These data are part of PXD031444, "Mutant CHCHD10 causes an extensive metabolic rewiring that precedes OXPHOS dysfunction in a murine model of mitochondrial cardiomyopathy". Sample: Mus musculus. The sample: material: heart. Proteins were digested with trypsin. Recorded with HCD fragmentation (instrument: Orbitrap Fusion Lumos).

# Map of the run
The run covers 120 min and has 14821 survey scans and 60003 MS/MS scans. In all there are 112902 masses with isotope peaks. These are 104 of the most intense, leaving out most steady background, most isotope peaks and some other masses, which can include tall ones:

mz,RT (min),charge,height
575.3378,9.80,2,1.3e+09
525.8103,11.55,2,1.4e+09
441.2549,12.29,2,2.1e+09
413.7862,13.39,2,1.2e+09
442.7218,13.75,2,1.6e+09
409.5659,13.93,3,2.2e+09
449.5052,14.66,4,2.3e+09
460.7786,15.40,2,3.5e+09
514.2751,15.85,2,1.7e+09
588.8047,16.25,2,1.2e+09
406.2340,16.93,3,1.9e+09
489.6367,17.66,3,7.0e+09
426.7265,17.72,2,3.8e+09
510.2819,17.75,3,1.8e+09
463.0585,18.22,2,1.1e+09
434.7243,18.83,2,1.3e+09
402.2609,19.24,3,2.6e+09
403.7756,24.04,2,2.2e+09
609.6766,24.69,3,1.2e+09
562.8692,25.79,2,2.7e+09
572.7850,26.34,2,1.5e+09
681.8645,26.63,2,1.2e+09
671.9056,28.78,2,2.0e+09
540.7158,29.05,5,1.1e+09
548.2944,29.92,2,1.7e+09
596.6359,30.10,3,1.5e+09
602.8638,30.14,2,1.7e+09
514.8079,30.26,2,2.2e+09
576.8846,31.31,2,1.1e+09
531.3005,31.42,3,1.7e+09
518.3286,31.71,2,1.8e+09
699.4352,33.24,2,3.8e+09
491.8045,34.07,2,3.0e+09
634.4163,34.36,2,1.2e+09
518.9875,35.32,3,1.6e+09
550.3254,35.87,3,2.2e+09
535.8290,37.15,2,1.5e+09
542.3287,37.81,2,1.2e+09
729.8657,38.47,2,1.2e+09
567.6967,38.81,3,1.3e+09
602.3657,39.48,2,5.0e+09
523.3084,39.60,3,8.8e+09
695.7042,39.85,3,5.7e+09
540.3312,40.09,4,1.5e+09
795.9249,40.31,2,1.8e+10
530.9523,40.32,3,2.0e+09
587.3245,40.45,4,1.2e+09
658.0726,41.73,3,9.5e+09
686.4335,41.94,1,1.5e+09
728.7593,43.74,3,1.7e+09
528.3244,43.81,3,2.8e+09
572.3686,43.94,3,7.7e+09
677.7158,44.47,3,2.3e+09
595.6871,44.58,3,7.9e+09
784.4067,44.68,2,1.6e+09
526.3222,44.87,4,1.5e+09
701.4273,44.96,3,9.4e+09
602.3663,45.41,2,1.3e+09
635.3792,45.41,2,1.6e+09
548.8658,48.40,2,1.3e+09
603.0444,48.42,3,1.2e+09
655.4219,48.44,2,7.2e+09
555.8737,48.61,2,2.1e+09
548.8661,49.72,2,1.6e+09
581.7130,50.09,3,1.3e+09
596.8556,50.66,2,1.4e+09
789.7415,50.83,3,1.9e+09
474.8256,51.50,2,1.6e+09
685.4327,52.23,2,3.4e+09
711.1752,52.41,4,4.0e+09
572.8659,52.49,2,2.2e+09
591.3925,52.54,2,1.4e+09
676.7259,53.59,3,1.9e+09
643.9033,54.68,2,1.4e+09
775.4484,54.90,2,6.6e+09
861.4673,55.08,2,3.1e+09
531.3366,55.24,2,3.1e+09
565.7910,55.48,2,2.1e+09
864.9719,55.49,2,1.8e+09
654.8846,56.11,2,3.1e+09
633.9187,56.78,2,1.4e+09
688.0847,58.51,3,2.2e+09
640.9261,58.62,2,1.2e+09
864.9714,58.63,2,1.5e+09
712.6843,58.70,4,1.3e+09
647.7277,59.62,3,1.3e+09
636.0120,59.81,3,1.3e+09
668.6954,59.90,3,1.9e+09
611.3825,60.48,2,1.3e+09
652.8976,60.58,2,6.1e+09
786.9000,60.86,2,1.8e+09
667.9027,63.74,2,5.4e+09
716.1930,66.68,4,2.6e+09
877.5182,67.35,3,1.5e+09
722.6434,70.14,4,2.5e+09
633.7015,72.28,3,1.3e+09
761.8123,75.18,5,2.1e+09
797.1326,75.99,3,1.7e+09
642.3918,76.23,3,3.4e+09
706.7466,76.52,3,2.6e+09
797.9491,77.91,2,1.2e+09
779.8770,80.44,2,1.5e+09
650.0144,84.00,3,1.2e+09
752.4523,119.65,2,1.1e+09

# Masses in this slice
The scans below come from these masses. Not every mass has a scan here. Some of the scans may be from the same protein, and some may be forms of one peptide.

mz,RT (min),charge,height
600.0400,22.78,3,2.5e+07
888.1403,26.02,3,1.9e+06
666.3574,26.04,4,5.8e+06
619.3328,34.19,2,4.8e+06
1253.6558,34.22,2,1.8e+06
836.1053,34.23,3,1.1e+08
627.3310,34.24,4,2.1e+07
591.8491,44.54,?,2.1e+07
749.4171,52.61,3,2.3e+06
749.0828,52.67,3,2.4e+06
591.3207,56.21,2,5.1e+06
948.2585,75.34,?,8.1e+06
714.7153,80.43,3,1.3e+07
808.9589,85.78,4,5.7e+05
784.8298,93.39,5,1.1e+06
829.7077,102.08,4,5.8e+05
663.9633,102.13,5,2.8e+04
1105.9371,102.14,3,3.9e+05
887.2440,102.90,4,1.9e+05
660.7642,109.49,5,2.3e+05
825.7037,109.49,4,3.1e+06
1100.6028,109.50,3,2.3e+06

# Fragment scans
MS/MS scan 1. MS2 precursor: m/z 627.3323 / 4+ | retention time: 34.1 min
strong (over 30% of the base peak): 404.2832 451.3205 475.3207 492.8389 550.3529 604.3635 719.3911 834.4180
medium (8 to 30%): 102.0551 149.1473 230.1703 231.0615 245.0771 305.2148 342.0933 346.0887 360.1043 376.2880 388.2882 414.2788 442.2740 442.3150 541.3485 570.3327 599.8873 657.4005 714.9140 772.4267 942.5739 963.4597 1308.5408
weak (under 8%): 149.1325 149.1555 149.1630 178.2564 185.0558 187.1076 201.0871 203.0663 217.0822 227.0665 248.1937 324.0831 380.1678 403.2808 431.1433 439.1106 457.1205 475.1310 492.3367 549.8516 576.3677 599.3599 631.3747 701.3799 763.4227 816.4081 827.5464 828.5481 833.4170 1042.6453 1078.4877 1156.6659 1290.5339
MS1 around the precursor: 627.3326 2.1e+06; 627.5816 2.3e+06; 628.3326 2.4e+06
Assignments: y1 +K(tmtpro) 451.3205 | y2 2+ +K(tmtpro) 442.3150 | y3 2+ +T 492.8389 | y4 2+ +D 550.3529 | y5 2+ +V 599.8873 | y6 2+ +D 657.4005 | y7 2+ +D 714.9140 | y8 2+ +D 772.4267 | b1 +(tmtpro)-V 404.2832 | b2 +A 475.3207 | b3 +E 604.3635 | b4 +D 719.3911 | b5 +D 834.4180 | b6 +E 963.4597 | b7 +D 1078.4877 | b9 +DD 1308.5408 | y4-H2O 2+ 541.3485 | y8-H2O 2+ 763.4227 | b4-H2O 701.3799 | b5-H2O 816.4081 | b9-H2O 1290.5339 | a1 376.2880 | a3 576.3677 | int. AE 201.0871 | int. DD-CO 203.0663 | int. DT 217.0822 | int. ED-H2O 227.0665 | int. DD 231.0615 | int. ED 245.0771 | int. EDD-H2O 342.0933 | int. DDD 346.0887 | int. EDD 360.1043 | int. AEDD 431.1433 | int. DDED 475.1310 | imm. E 102.0551 | tag ion 305.2148
Potential peptides: {"(tmtpro)-VAEDDEDDDVDTK(tmtpro)K(tmtpro)": 0.99}
Protein: Prothymosin alpha (Ptma, P26350)

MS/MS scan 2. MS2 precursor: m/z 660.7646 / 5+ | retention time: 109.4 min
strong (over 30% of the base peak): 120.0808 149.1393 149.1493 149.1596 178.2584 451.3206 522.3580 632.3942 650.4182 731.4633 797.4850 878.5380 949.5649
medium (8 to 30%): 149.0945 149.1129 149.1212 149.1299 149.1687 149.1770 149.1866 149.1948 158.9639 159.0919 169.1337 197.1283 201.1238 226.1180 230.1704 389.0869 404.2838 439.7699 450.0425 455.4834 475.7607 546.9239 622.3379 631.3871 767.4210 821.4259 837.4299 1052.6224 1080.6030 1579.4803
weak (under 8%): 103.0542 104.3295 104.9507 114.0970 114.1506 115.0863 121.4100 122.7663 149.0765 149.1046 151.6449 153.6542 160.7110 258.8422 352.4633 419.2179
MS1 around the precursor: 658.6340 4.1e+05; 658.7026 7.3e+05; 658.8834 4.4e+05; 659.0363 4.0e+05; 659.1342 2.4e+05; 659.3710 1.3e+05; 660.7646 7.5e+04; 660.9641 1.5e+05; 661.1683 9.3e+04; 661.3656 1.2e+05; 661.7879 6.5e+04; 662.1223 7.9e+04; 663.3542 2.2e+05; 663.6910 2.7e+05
Assignments: y1 +K(tmtpro) 451.3206 | y2 +A 522.3580 | y3 +Q 650.4182 | y4 +F 797.4850 | b1 +(tmtpro)-V 404.2838 | b3 +ID 632.3942 | b4 +V 731.4633 | b5 +F 878.5380 | b6 +A 949.5649 | b7 +M 1080.6030 | int. PV-CO 169.1337 | int. PV 197.1283 | int. PQ 226.1180 | imm. F 120.0808
Potential peptides: {"(tmtpro)-VIDVFAMPQSGTGVSVEAVDPVFQAK(tmtpro)": 0.90}
Protein: 26S proteasome non-ATPase regulatory subunit 14 (Psmd14, O35593)

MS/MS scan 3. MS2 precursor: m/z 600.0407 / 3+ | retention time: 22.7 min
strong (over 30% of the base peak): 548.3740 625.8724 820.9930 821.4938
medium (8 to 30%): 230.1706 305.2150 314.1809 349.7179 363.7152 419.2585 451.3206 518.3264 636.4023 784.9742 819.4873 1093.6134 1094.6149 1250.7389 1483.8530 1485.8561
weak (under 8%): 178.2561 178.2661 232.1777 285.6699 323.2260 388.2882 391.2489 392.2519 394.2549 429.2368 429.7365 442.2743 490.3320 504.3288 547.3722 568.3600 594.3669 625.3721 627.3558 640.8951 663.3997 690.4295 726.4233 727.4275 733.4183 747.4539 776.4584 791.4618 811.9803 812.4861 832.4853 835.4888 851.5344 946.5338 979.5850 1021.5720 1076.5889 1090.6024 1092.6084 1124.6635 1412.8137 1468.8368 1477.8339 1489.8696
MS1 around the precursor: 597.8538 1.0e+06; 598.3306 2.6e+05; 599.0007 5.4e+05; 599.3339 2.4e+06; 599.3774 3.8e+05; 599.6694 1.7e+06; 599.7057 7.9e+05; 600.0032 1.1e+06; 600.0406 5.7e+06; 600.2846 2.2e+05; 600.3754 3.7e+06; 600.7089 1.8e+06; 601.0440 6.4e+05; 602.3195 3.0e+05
Assignments: y1 +K(tmtpro) 451.3206 | y2 +P 548.3740 | y3 +D 663.3997 | y4 +Q 791.4618 | y6 2+ +GK(tmtpro) 640.8951 | y7 2+ +V 690.4295 | b1 +(tmtpro)-N 419.2585 | b2 +V 518.3264 | b4 2+ +GK(tmtpro) 504.3288 | b5 2+ +Q 568.3600 | b6 +D 1250.7389 | b6 2+ 625.8724 | a2 490.3320 | precursor-NH3 3+ 594.3669 | int. GK(tmtpro)QD 733.4183 | tag ion 305.2150
Potential peptides: {"(tmtpro)-NVGK(tmtpro)QDPK(tmtpro)": 0.99}
Protein: 26S proteasome non-ATPase regulatory subunit 14 (Psmd14, O35593)

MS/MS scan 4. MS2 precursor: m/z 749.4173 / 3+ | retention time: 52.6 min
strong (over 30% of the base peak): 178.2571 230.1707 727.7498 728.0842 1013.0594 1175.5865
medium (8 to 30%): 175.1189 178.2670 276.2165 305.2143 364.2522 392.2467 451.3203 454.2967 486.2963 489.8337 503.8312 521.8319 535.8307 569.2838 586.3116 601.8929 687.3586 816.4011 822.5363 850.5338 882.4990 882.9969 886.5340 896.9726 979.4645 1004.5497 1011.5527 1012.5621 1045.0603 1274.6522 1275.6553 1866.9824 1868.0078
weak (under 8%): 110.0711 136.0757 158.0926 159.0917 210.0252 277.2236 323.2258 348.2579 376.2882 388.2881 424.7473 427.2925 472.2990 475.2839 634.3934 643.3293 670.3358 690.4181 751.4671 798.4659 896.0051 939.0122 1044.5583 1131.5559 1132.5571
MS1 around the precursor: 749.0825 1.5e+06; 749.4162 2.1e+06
Assignments: y1 +R 175.1189 | y5 586.3116 | y6 +T 687.3586 | y7 +E 816.4011 | y8 +Y 979.4645 | y10 +PV 1175.5865 | y11 +V 1274.6522 | b1 +(tmtpro)-S 392.2467 | b3 2+ +M(ox)K(tmtpro) 486.2963 | b4 2+ +V 535.8307 | y1-NH3 158.0926 | y5-NH3 569.2838 | y6-NH3 670.3358 | b2-CH4SO 475.2839 | b12-NH3 1868.0078 | a1 364.2522 | precursor-CH4SO 3+ 727.7498 | imm. Y 136.0757 | imm. W 159.0917 | tag ion 305.2143 | precursor-CH4SO 3+ M+1 728.0842 | y11 M+1 1275.6553
Potential peptides: {"(tmtpro)-SM(ox)K(tmtpro)VPVYETPAGWR isolated at M+1": 0.99}
Protein: Phosphoglucomutase-like protein 5 (Pgm5, Q8BZF8)

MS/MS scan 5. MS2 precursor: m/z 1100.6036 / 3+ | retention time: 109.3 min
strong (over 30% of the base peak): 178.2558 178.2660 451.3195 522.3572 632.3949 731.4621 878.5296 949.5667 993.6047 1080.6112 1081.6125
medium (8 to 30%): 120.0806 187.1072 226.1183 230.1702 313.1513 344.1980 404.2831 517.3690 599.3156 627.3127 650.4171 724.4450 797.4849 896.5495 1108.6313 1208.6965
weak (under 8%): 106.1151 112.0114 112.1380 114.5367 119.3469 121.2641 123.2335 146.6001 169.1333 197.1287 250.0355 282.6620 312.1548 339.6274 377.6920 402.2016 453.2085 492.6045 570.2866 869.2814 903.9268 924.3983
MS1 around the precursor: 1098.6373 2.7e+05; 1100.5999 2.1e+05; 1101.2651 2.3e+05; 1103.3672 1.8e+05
The same neutral mass as scan 2, in a different charge state and at about the same time. Recurring here: that scan's b4, b5, b6, b7, y1, y2, y3 and y4.
Assignments: y1 +K(tmtpro) 451.3195 | y2 +A 522.3572 | y3 +Q 650.4171 | y4 +F 797.4849 | y5 +V 896.5495 | y6 +P 993.6047 | y7 +D 1108.6313 | b1 +(tmtpro)-V 404.2831 | b2 +I 517.3690 | b3 +D 632.3949 | b4 +V 731.4621 | b5 +F 878.5296 | b6 +A 949.5667 | b7 +M 1080.6112 | int. PV-CO 169.1333 | int. VS 187.1072 | int. PV 197.1287 | int. PQ 226.1183 | int. VDP 312.1548 | int. PQS 313.1513 | int. PVF 344.1980 | imm. F 120.0806 | b7 M+1 1081.6125
Potential peptides: {"(tmtpro)-VIDVFAMPQSGTGVSVEAVDPVFQAK(tmtpro)": 0.99}
Protein: 26S proteasome non-ATPase regulatory subunit 14 (Psmd14, O35593)

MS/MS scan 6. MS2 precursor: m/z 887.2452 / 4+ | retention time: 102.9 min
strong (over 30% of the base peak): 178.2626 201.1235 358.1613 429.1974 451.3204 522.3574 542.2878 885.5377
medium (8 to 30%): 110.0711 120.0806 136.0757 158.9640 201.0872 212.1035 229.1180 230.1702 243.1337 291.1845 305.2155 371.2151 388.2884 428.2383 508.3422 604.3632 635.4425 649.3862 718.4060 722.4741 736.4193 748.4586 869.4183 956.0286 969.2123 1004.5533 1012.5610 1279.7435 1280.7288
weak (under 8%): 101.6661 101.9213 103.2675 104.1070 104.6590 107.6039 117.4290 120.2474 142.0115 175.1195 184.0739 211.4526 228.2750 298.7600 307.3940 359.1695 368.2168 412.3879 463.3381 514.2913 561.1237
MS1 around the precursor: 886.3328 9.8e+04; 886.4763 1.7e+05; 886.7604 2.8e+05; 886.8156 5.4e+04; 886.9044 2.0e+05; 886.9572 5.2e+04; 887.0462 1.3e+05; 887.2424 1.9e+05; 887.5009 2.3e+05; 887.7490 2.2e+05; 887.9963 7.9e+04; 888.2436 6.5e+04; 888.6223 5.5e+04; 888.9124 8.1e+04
Assignments: y1 +K(tmtpro) 451.3204 | y2 +A 522.3574 | y3 +I 635.4425 | y4 +S 722.4741 | y5 +Y 885.5377 | y9 1279.7435 | y21 3+ 969.2123 | b2 +DL 229.1180 | b3 +E 358.1613 | b4 +A 429.1974 | b5 +L 542.2878 | a2 201.1235 | a5 514.2913 | int. EA 201.0872 | int. LE 243.1337 | int. TDK(tmtpro) 649.3862 | int. TDK(tmtpro)S 736.4193 | int. VTDK(tmtpro) 748.4586 | imm. H 110.0711 | imm. F 120.0806 | imm. Y 136.0757 | tag ion 305.2155
Potential peptides: {"DLEALVTDK(tmtpro)SFIGQQFAVGSHIYSIAK(tmtpro)": 0.90}
Protein: Phosphoglucomutase-like protein 5 (Pgm5, Q8BZF8)

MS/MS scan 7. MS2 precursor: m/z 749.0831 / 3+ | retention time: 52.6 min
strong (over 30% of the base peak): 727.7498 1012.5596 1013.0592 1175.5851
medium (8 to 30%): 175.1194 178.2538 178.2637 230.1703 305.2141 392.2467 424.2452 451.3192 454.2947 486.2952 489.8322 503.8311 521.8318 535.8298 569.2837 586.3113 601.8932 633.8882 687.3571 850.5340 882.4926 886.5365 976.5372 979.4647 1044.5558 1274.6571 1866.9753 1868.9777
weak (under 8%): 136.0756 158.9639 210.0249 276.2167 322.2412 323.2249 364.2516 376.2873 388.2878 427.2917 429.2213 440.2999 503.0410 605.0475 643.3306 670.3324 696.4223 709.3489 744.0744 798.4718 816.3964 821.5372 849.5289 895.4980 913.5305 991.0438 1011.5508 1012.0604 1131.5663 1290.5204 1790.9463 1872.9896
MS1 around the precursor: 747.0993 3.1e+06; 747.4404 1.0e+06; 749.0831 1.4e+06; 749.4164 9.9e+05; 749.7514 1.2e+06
Assignments: y1 +R 175.1194 | y5 586.3113 | y6 +T 687.3571 | y7 +E 816.3964 | y8 +Y 979.4647 | y10 +PV 1175.5851 | y11 +V 1274.6571 | b1 +(tmtpro)-S 392.2467 | b3 2+ +M(ox)K(tmtpro) 486.2952 | b4 2+ +V 535.8298 | b6 2+ +PV 633.8882 | y5-NH3 569.2837 | y6-NH3 670.3324 | a1 364.2516 | precursor-CH4SO 3+ 727.7498 | imm. Y 136.0756 | tag ion 305.2141
Potential peptides: {"(tmtpro)-SM(ox)K(tmtpro)VPVYETPAGWR": 0.99}
Protein: Phosphoglucomutase-like protein 5 (Pgm5, Q8BZF8)

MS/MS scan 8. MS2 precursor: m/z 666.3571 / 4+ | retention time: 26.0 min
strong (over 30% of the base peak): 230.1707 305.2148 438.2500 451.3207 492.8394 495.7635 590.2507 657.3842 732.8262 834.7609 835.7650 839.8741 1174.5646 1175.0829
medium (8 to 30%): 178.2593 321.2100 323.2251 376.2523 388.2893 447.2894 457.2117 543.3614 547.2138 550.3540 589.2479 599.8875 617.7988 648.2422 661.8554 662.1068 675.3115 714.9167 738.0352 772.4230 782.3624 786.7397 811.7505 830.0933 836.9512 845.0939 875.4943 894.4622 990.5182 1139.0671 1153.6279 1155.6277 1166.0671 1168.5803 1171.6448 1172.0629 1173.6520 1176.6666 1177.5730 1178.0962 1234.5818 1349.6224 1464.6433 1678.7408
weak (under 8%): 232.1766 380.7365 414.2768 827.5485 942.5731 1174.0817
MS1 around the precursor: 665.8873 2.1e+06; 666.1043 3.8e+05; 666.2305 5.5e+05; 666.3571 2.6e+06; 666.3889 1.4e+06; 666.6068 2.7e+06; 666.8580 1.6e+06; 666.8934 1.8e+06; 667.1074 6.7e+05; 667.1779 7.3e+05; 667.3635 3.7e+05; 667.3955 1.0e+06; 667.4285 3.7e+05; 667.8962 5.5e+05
Relative to scan 1, the neutral mass is about 156.10 Da heavier. Shared peaks include scan 1's y1, y3 2+, y4 2+, y5 2+, y7 2+ and y8 2+. Shifted by that mass: scan 1's b4 to 875.4943 (b5 here), b5 to 990.5182 (b6 here), b7 to 1234.5818 (b8 here), b9 to 1464.6433 (b10 here).
Assignments: y1 +K(tmtpro) 451.3207 | y3 2+ +TK(tmtpro) 492.8394 | y4 2+ +D 550.3540 | y5 2+ +V 599.8875 | y7 2+ +DD 714.9167 | y8 2+ +D 772.4230 | y9 2+ +E 836.9512 | y10 2+ +D 894.4622 | b4 2+ 380.7365 | b5 +D 875.4943 | b5 2+ 438.2500 | b6 +D 990.5182 | b6 2+ 495.7635 | b8 +ED 1234.5818 | b8 2+ 617.7988 | b9 +D 1349.6224 | b9 2+ 675.3115 | b10 +D 1464.6433 | b10 2+ 732.8262 | b11 2+ +V 782.3624 | b12 +D 1678.7408 | b12 2+ 839.8741 | b14 3+ +TK(tmtpro) 738.0352 | b2-NH3 543.3614 | precursor-H2O 4+ 661.8554 | precursor-NH3 4+ 662.1068 | tag ion 305.2148
Potential peptides: {"(tmtpro)-RVAEDDEDDDVDTK(tmtpro)K(tmtpro)": 0.99}
Protein: Prothymosin alpha (Ptma, P26350)

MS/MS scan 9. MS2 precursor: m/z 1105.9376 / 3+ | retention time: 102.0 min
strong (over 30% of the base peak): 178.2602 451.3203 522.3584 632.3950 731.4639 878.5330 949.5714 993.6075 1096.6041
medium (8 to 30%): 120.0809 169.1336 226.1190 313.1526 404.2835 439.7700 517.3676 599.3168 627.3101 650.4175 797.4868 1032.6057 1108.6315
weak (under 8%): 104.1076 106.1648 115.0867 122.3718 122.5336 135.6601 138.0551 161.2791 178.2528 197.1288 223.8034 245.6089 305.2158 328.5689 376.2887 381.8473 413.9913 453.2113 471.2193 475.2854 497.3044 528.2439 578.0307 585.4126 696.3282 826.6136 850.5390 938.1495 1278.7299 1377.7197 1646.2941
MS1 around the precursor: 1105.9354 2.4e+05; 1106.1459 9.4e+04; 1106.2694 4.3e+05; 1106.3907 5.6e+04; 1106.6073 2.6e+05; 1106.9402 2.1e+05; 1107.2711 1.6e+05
Compared with scan 5, the neutral mass is about 16.00 Da heavier. Shared peaks include that scan's b5, b6, y1, y2, y3, y4, y6 and y7. Moved by the same mass: that scan's b7 to 1096.6041.
Assignments: y1 +K(tmtpro) 451.3203 | y2 +A 522.3584 | y3 +Q 650.4175 | y4 +F 797.4868 | y6 +PV 993.6075 | y6 2+ 497.3044 | y7 +D 1108.6315 | y9 +AV 1278.7299 | b1 +(tmtpro)-V 404.2835 | b2 +I 517.3676 | b3 +D 632.3950 | b4 +V 731.4639 | b5 +F 878.5330 | b6 +A 949.5714 | b7 +M(ox) 1096.6041 | b7-CH4SO 1032.6057 | a1 376.2887 | a5 850.5390 | int. PV-CO 169.1336 | int. PV 197.1288 | int. PQ 226.1190 | int. PQS 313.1526 | int. PQSGT 471.2193 | int. PQSGTG 528.2439 | imm. F 120.0809 | tag ion 305.2158
Potential peptides: {"(tmtpro)-VIDVFAM(ox)PQSGTGVSVEAVDPVFQAK(tmtpro)": 0.99}
Protein: 26S proteasome non-ATPase regulatory subunit 14 (Psmd14, O35593)

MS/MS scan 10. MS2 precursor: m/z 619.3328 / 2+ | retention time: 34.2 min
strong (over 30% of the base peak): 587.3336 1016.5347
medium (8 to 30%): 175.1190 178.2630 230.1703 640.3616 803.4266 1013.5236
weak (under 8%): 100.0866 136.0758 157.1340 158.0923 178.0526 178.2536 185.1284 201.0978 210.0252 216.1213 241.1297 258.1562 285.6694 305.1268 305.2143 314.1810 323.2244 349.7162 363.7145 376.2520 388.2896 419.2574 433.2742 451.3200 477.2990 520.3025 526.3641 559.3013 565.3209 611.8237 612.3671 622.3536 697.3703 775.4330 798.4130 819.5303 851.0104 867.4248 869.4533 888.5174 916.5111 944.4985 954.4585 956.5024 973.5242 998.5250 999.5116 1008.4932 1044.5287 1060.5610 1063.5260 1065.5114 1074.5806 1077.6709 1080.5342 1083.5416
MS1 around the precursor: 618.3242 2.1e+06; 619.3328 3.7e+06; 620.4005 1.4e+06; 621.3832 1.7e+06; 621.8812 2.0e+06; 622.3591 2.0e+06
Assignments: y1 +R 175.1190 | b1 +(tmtpro)-A 376.2520 | b2 +T 477.2990 | b3 +Y 640.3616 | b4 +Y 803.4266 | b5 +I 916.5111 | y1-NH3 158.0923 | y2-CH4SO 258.1562 | y2-NH3 305.1268 | y5-CH4SO 697.3703 | y6-CH4SO 798.4130 | b3-H2O 622.3536 | a3 612.3671 | a4 775.4330 | a5 888.5174 | precursor-CH4SO 2+ 587.3336 | imm. Y 136.0758 | tag ion 305.2143
Potential peptides: {"(tmtpro)-ATYYIM(ox)R": 0.99}
Protein: Phosphoglucomutase-like protein 5 (Pgm5, Q8BZF8)

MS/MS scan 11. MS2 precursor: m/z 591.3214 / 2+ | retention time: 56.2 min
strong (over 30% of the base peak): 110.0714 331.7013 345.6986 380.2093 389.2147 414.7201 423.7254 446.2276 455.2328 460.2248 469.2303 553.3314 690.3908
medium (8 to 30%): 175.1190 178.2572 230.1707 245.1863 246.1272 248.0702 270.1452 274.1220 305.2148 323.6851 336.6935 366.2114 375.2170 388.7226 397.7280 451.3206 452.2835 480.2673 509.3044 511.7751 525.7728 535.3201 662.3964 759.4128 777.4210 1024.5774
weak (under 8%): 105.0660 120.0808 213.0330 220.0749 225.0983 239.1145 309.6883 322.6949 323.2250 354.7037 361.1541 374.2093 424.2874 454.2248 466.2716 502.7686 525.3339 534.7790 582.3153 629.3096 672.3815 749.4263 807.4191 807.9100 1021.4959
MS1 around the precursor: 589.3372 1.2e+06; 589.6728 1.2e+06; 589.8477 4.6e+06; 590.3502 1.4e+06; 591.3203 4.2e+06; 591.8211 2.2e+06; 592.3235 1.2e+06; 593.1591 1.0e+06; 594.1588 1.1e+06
Assignments: y2 +LL 245.1863 | y5 +HSC(cam) 629.3096 | b1 +(tmtpro)-F 452.2835 | b2 +T 553.3314 | b3 +H 690.3908 | b4 +S 777.4210 | b4 2+ 389.2147 | b5 2+ +C(cam) 469.2303 | b6 2+ +L 525.7728 | b2-H2O 535.3201 | b3-H2O 672.3815 | b4-H2O 759.4128 | b4-H2O 2+ 380.2093 | b5-H2O 2+ 460.2248 | a1 424.2874 | a2 525.3339 | a3 662.3964 | a4 749.4263 | precursor-H2O 2+ 582.3153 | int. SC(cam)-CO 220.0749 | int. HS 225.0983 | int. TH 239.1145 | int. C(cam)L-CO 246.1272 | int. SC(cam) 248.0702 | int. C(cam)L 274.1220 | int. SC(cam)L 361.1541 | imm. H 110.0714 | imm. F 120.0808 | tag ion 305.2148
Potential peptides: {"(tmtpro)-FTHSC(cam)LL": 0.98}
Protein: Asparaginyl-tRNA synthetase (Nars2, Q8BGV0)

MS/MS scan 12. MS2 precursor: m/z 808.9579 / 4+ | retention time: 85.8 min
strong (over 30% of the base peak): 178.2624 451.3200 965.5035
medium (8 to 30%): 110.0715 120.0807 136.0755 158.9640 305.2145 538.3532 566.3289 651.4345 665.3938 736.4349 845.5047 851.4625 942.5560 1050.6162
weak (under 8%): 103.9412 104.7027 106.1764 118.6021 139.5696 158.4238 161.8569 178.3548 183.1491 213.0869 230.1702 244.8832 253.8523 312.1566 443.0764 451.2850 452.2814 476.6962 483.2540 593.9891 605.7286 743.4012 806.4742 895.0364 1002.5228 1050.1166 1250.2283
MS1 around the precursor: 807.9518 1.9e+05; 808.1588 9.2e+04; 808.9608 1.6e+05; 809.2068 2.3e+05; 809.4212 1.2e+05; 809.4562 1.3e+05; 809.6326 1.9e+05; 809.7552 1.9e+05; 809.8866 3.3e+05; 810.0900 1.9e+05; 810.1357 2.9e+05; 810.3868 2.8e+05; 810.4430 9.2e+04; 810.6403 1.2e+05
Assignments: y1 +K(tmtpro) 451.3200 | y2 +S 538.3532 | y3 +I 651.4345 | y5 +YQ 942.5560 | y9 2+ 845.5047 | y10 2+ +V 895.0364 | y13 2+ +PDV 1050.6162 | b1 +(tmtpro)-F 452.2814 | b2 +N 566.3289 | b3 +V 665.3938 | b4 +A 736.4349 | b5 +N(deam) 851.4625 | b7 +GG 965.5035 | int. PD 213.0869 | int. PDV 312.1566 | imm. F 120.0807 | imm. Y 136.0755 | tag ion 305.2145
Potential peptides: {"(tmtpro)-FNVAN(deam)GGPAPDVVSDK(tmtpro)IYQISK(tmtpro)": 0.90}
Protein: Phosphoglucomutase-like protein 5 (Pgm5, Q8BZF8)

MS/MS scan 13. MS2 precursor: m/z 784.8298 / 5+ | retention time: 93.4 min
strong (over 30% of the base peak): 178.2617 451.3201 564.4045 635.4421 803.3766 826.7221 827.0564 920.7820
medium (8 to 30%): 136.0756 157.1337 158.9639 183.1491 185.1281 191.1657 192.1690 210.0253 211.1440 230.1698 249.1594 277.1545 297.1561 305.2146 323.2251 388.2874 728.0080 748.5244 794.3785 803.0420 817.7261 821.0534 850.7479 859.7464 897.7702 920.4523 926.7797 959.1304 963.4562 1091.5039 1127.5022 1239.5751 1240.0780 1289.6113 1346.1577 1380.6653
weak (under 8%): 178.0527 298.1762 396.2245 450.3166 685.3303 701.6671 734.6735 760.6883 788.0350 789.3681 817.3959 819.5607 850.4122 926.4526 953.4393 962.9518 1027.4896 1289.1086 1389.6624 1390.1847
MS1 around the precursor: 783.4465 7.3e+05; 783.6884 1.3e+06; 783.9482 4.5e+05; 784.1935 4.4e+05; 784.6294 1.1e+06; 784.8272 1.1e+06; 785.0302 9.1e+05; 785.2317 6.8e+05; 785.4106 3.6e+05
Assignments: y1 +K(tmtpro) 451.3201 | y2 +L 564.4045 | y3 +A 635.4421 | y4 +I 748.5244 | y5 +A 819.5607 | b14 2+ 962.9518 | b16 2+ +QE 1091.5039 | b16 3+ 728.0080 | b18 3+ +PQ 803.0420 | b19 2+ +A 1239.5751 | b19 3+ 826.7221 | b20 2+ +V 1289.1086 | b20 3+ 859.7464 | b22 3+ +LS 926.4526 | b22-NH3 2+ 1380.6653 | int. PQA 297.1561 | int. LSP 298.1762 | int. PQAV 396.2245 | imm. Y 136.0756 | tag ion 305.2146 | b18 3+ M+1 803.3766 | b19 3+ M+1 827.0564 | b22 3+ M+1 926.7797 | b14 2+ M+1 963.4562 | b19 2+ M+1 1240.0780 | b20 2+ M+1 1289.6113
Potential peptides: {"(tmtpro)-LYAESYERDPSGHDQEPQAVLSPLIAIALK(tmtpro) isolated at M+1": 0.45, "(tmtpro)-LYAESYERDPSGHDQEPQ(deam)AVLSPLIAIALK(tmtpro)": 0.35}
Protein: Phosphoglucomutase-like protein 5 (Pgm5, Q8BZF8), if the peptide is right

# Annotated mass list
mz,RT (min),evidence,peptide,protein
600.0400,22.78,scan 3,(tmtpro)-NVGK(tmtpro)QDPK(tmtpro),Psmd14
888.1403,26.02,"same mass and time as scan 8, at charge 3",(tmtpro)-RVAEDDEDDDVDTK(tmtpro)K(tmtpro),Ptma
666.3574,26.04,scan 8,(tmtpro)-RVAEDDEDDDVDTK(tmtpro)K(tmtpro),Ptma
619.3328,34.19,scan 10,(tmtpro)-ATYYIM(ox)R,Pgm5
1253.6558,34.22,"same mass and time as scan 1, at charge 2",(tmtpro)-VAEDDEDDDVDTK(tmtpro)K(tmtpro),Ptma
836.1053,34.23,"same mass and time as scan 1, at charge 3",(tmtpro)-VAEDDEDDDVDTK(tmtpro)K(tmtpro),Ptma
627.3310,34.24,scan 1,(tmtpro)-VAEDDEDDDVDTK(tmtpro)K(tmtpro),Ptma
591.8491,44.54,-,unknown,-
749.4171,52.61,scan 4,(tmtpro)-SM(ox)K(tmtpro)VPVYETPAGWR isolated at M+1,Pgm5
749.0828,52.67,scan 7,(tmtpro)-SM(ox)K(tmtpro)VPVYETPAGWR,Pgm5
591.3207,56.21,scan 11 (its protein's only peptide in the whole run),(tmtpro)-FTHSC(cam)LL,Nars2 (rests on one peptide)
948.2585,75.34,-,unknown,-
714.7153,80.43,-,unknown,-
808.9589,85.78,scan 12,(tmtpro)-FNVAN(deam)GGPAPDVVSDK(tmtpro)IYQISK(tmtpro),Pgm5
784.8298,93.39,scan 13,(tmtpro)-LYAESYERDPSGHDQEPQAVLSPLIAIALK(tmtpro) isolated at M+1 (only a guess),"Pgm5, if the peptide is right"
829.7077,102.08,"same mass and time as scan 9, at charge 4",(tmtpro)-VIDVFAM(ox)PQSGTGVSVEAVDPVFQAK(tmtpro),Psmd14
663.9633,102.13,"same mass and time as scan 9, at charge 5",(tmtpro)-VIDVFAM(ox)PQSGTGVSVEAVDPVFQAK(tmtpro),Psmd14
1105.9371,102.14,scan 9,(tmtpro)-VIDVFAM(ox)PQSGTGVSVEAVDPVFQAK(tmtpro),Psmd14
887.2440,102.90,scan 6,DLEALVTDK(tmtpro)SFIGQQFAVGSHIYSIAK(tmtpro),Pgm5
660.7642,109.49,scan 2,(tmtpro)-VIDVFAMPQSGTGVSVEAVDPVFQAK(tmtpro),Psmd14
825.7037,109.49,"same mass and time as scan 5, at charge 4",(tmtpro)-VIDVFAMPQSGTGVSVEAVDPVFQAK(tmtpro),Psmd14
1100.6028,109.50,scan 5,(tmtpro)-VIDVFAMPQSGTGVSVEAVDPVFQAK(tmtpro),Psmd14

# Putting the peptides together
- Scans 1 and 8: 2 peptides of Prothymosin alpha (Ptma, P26350). These scans cover residues 90-104 of its 111 residues.
- Scans 2, 3, 5 and 9: 2 peptides of 26S proteasome non-ATPase regulatory subunit 14 (Psmd14, O35593). These scans cover residues 69-94 and 274-281 of its 310 residues.
- Scans 4, 6, 7, 10 and 12: 4 peptides of Phosphoglucomutase-like protein 5 (Pgm5, Q8BZF8). These scans cover residues 136-157, 352-365 and 442-475 of its 567 residues. Scan 13 may belong here too.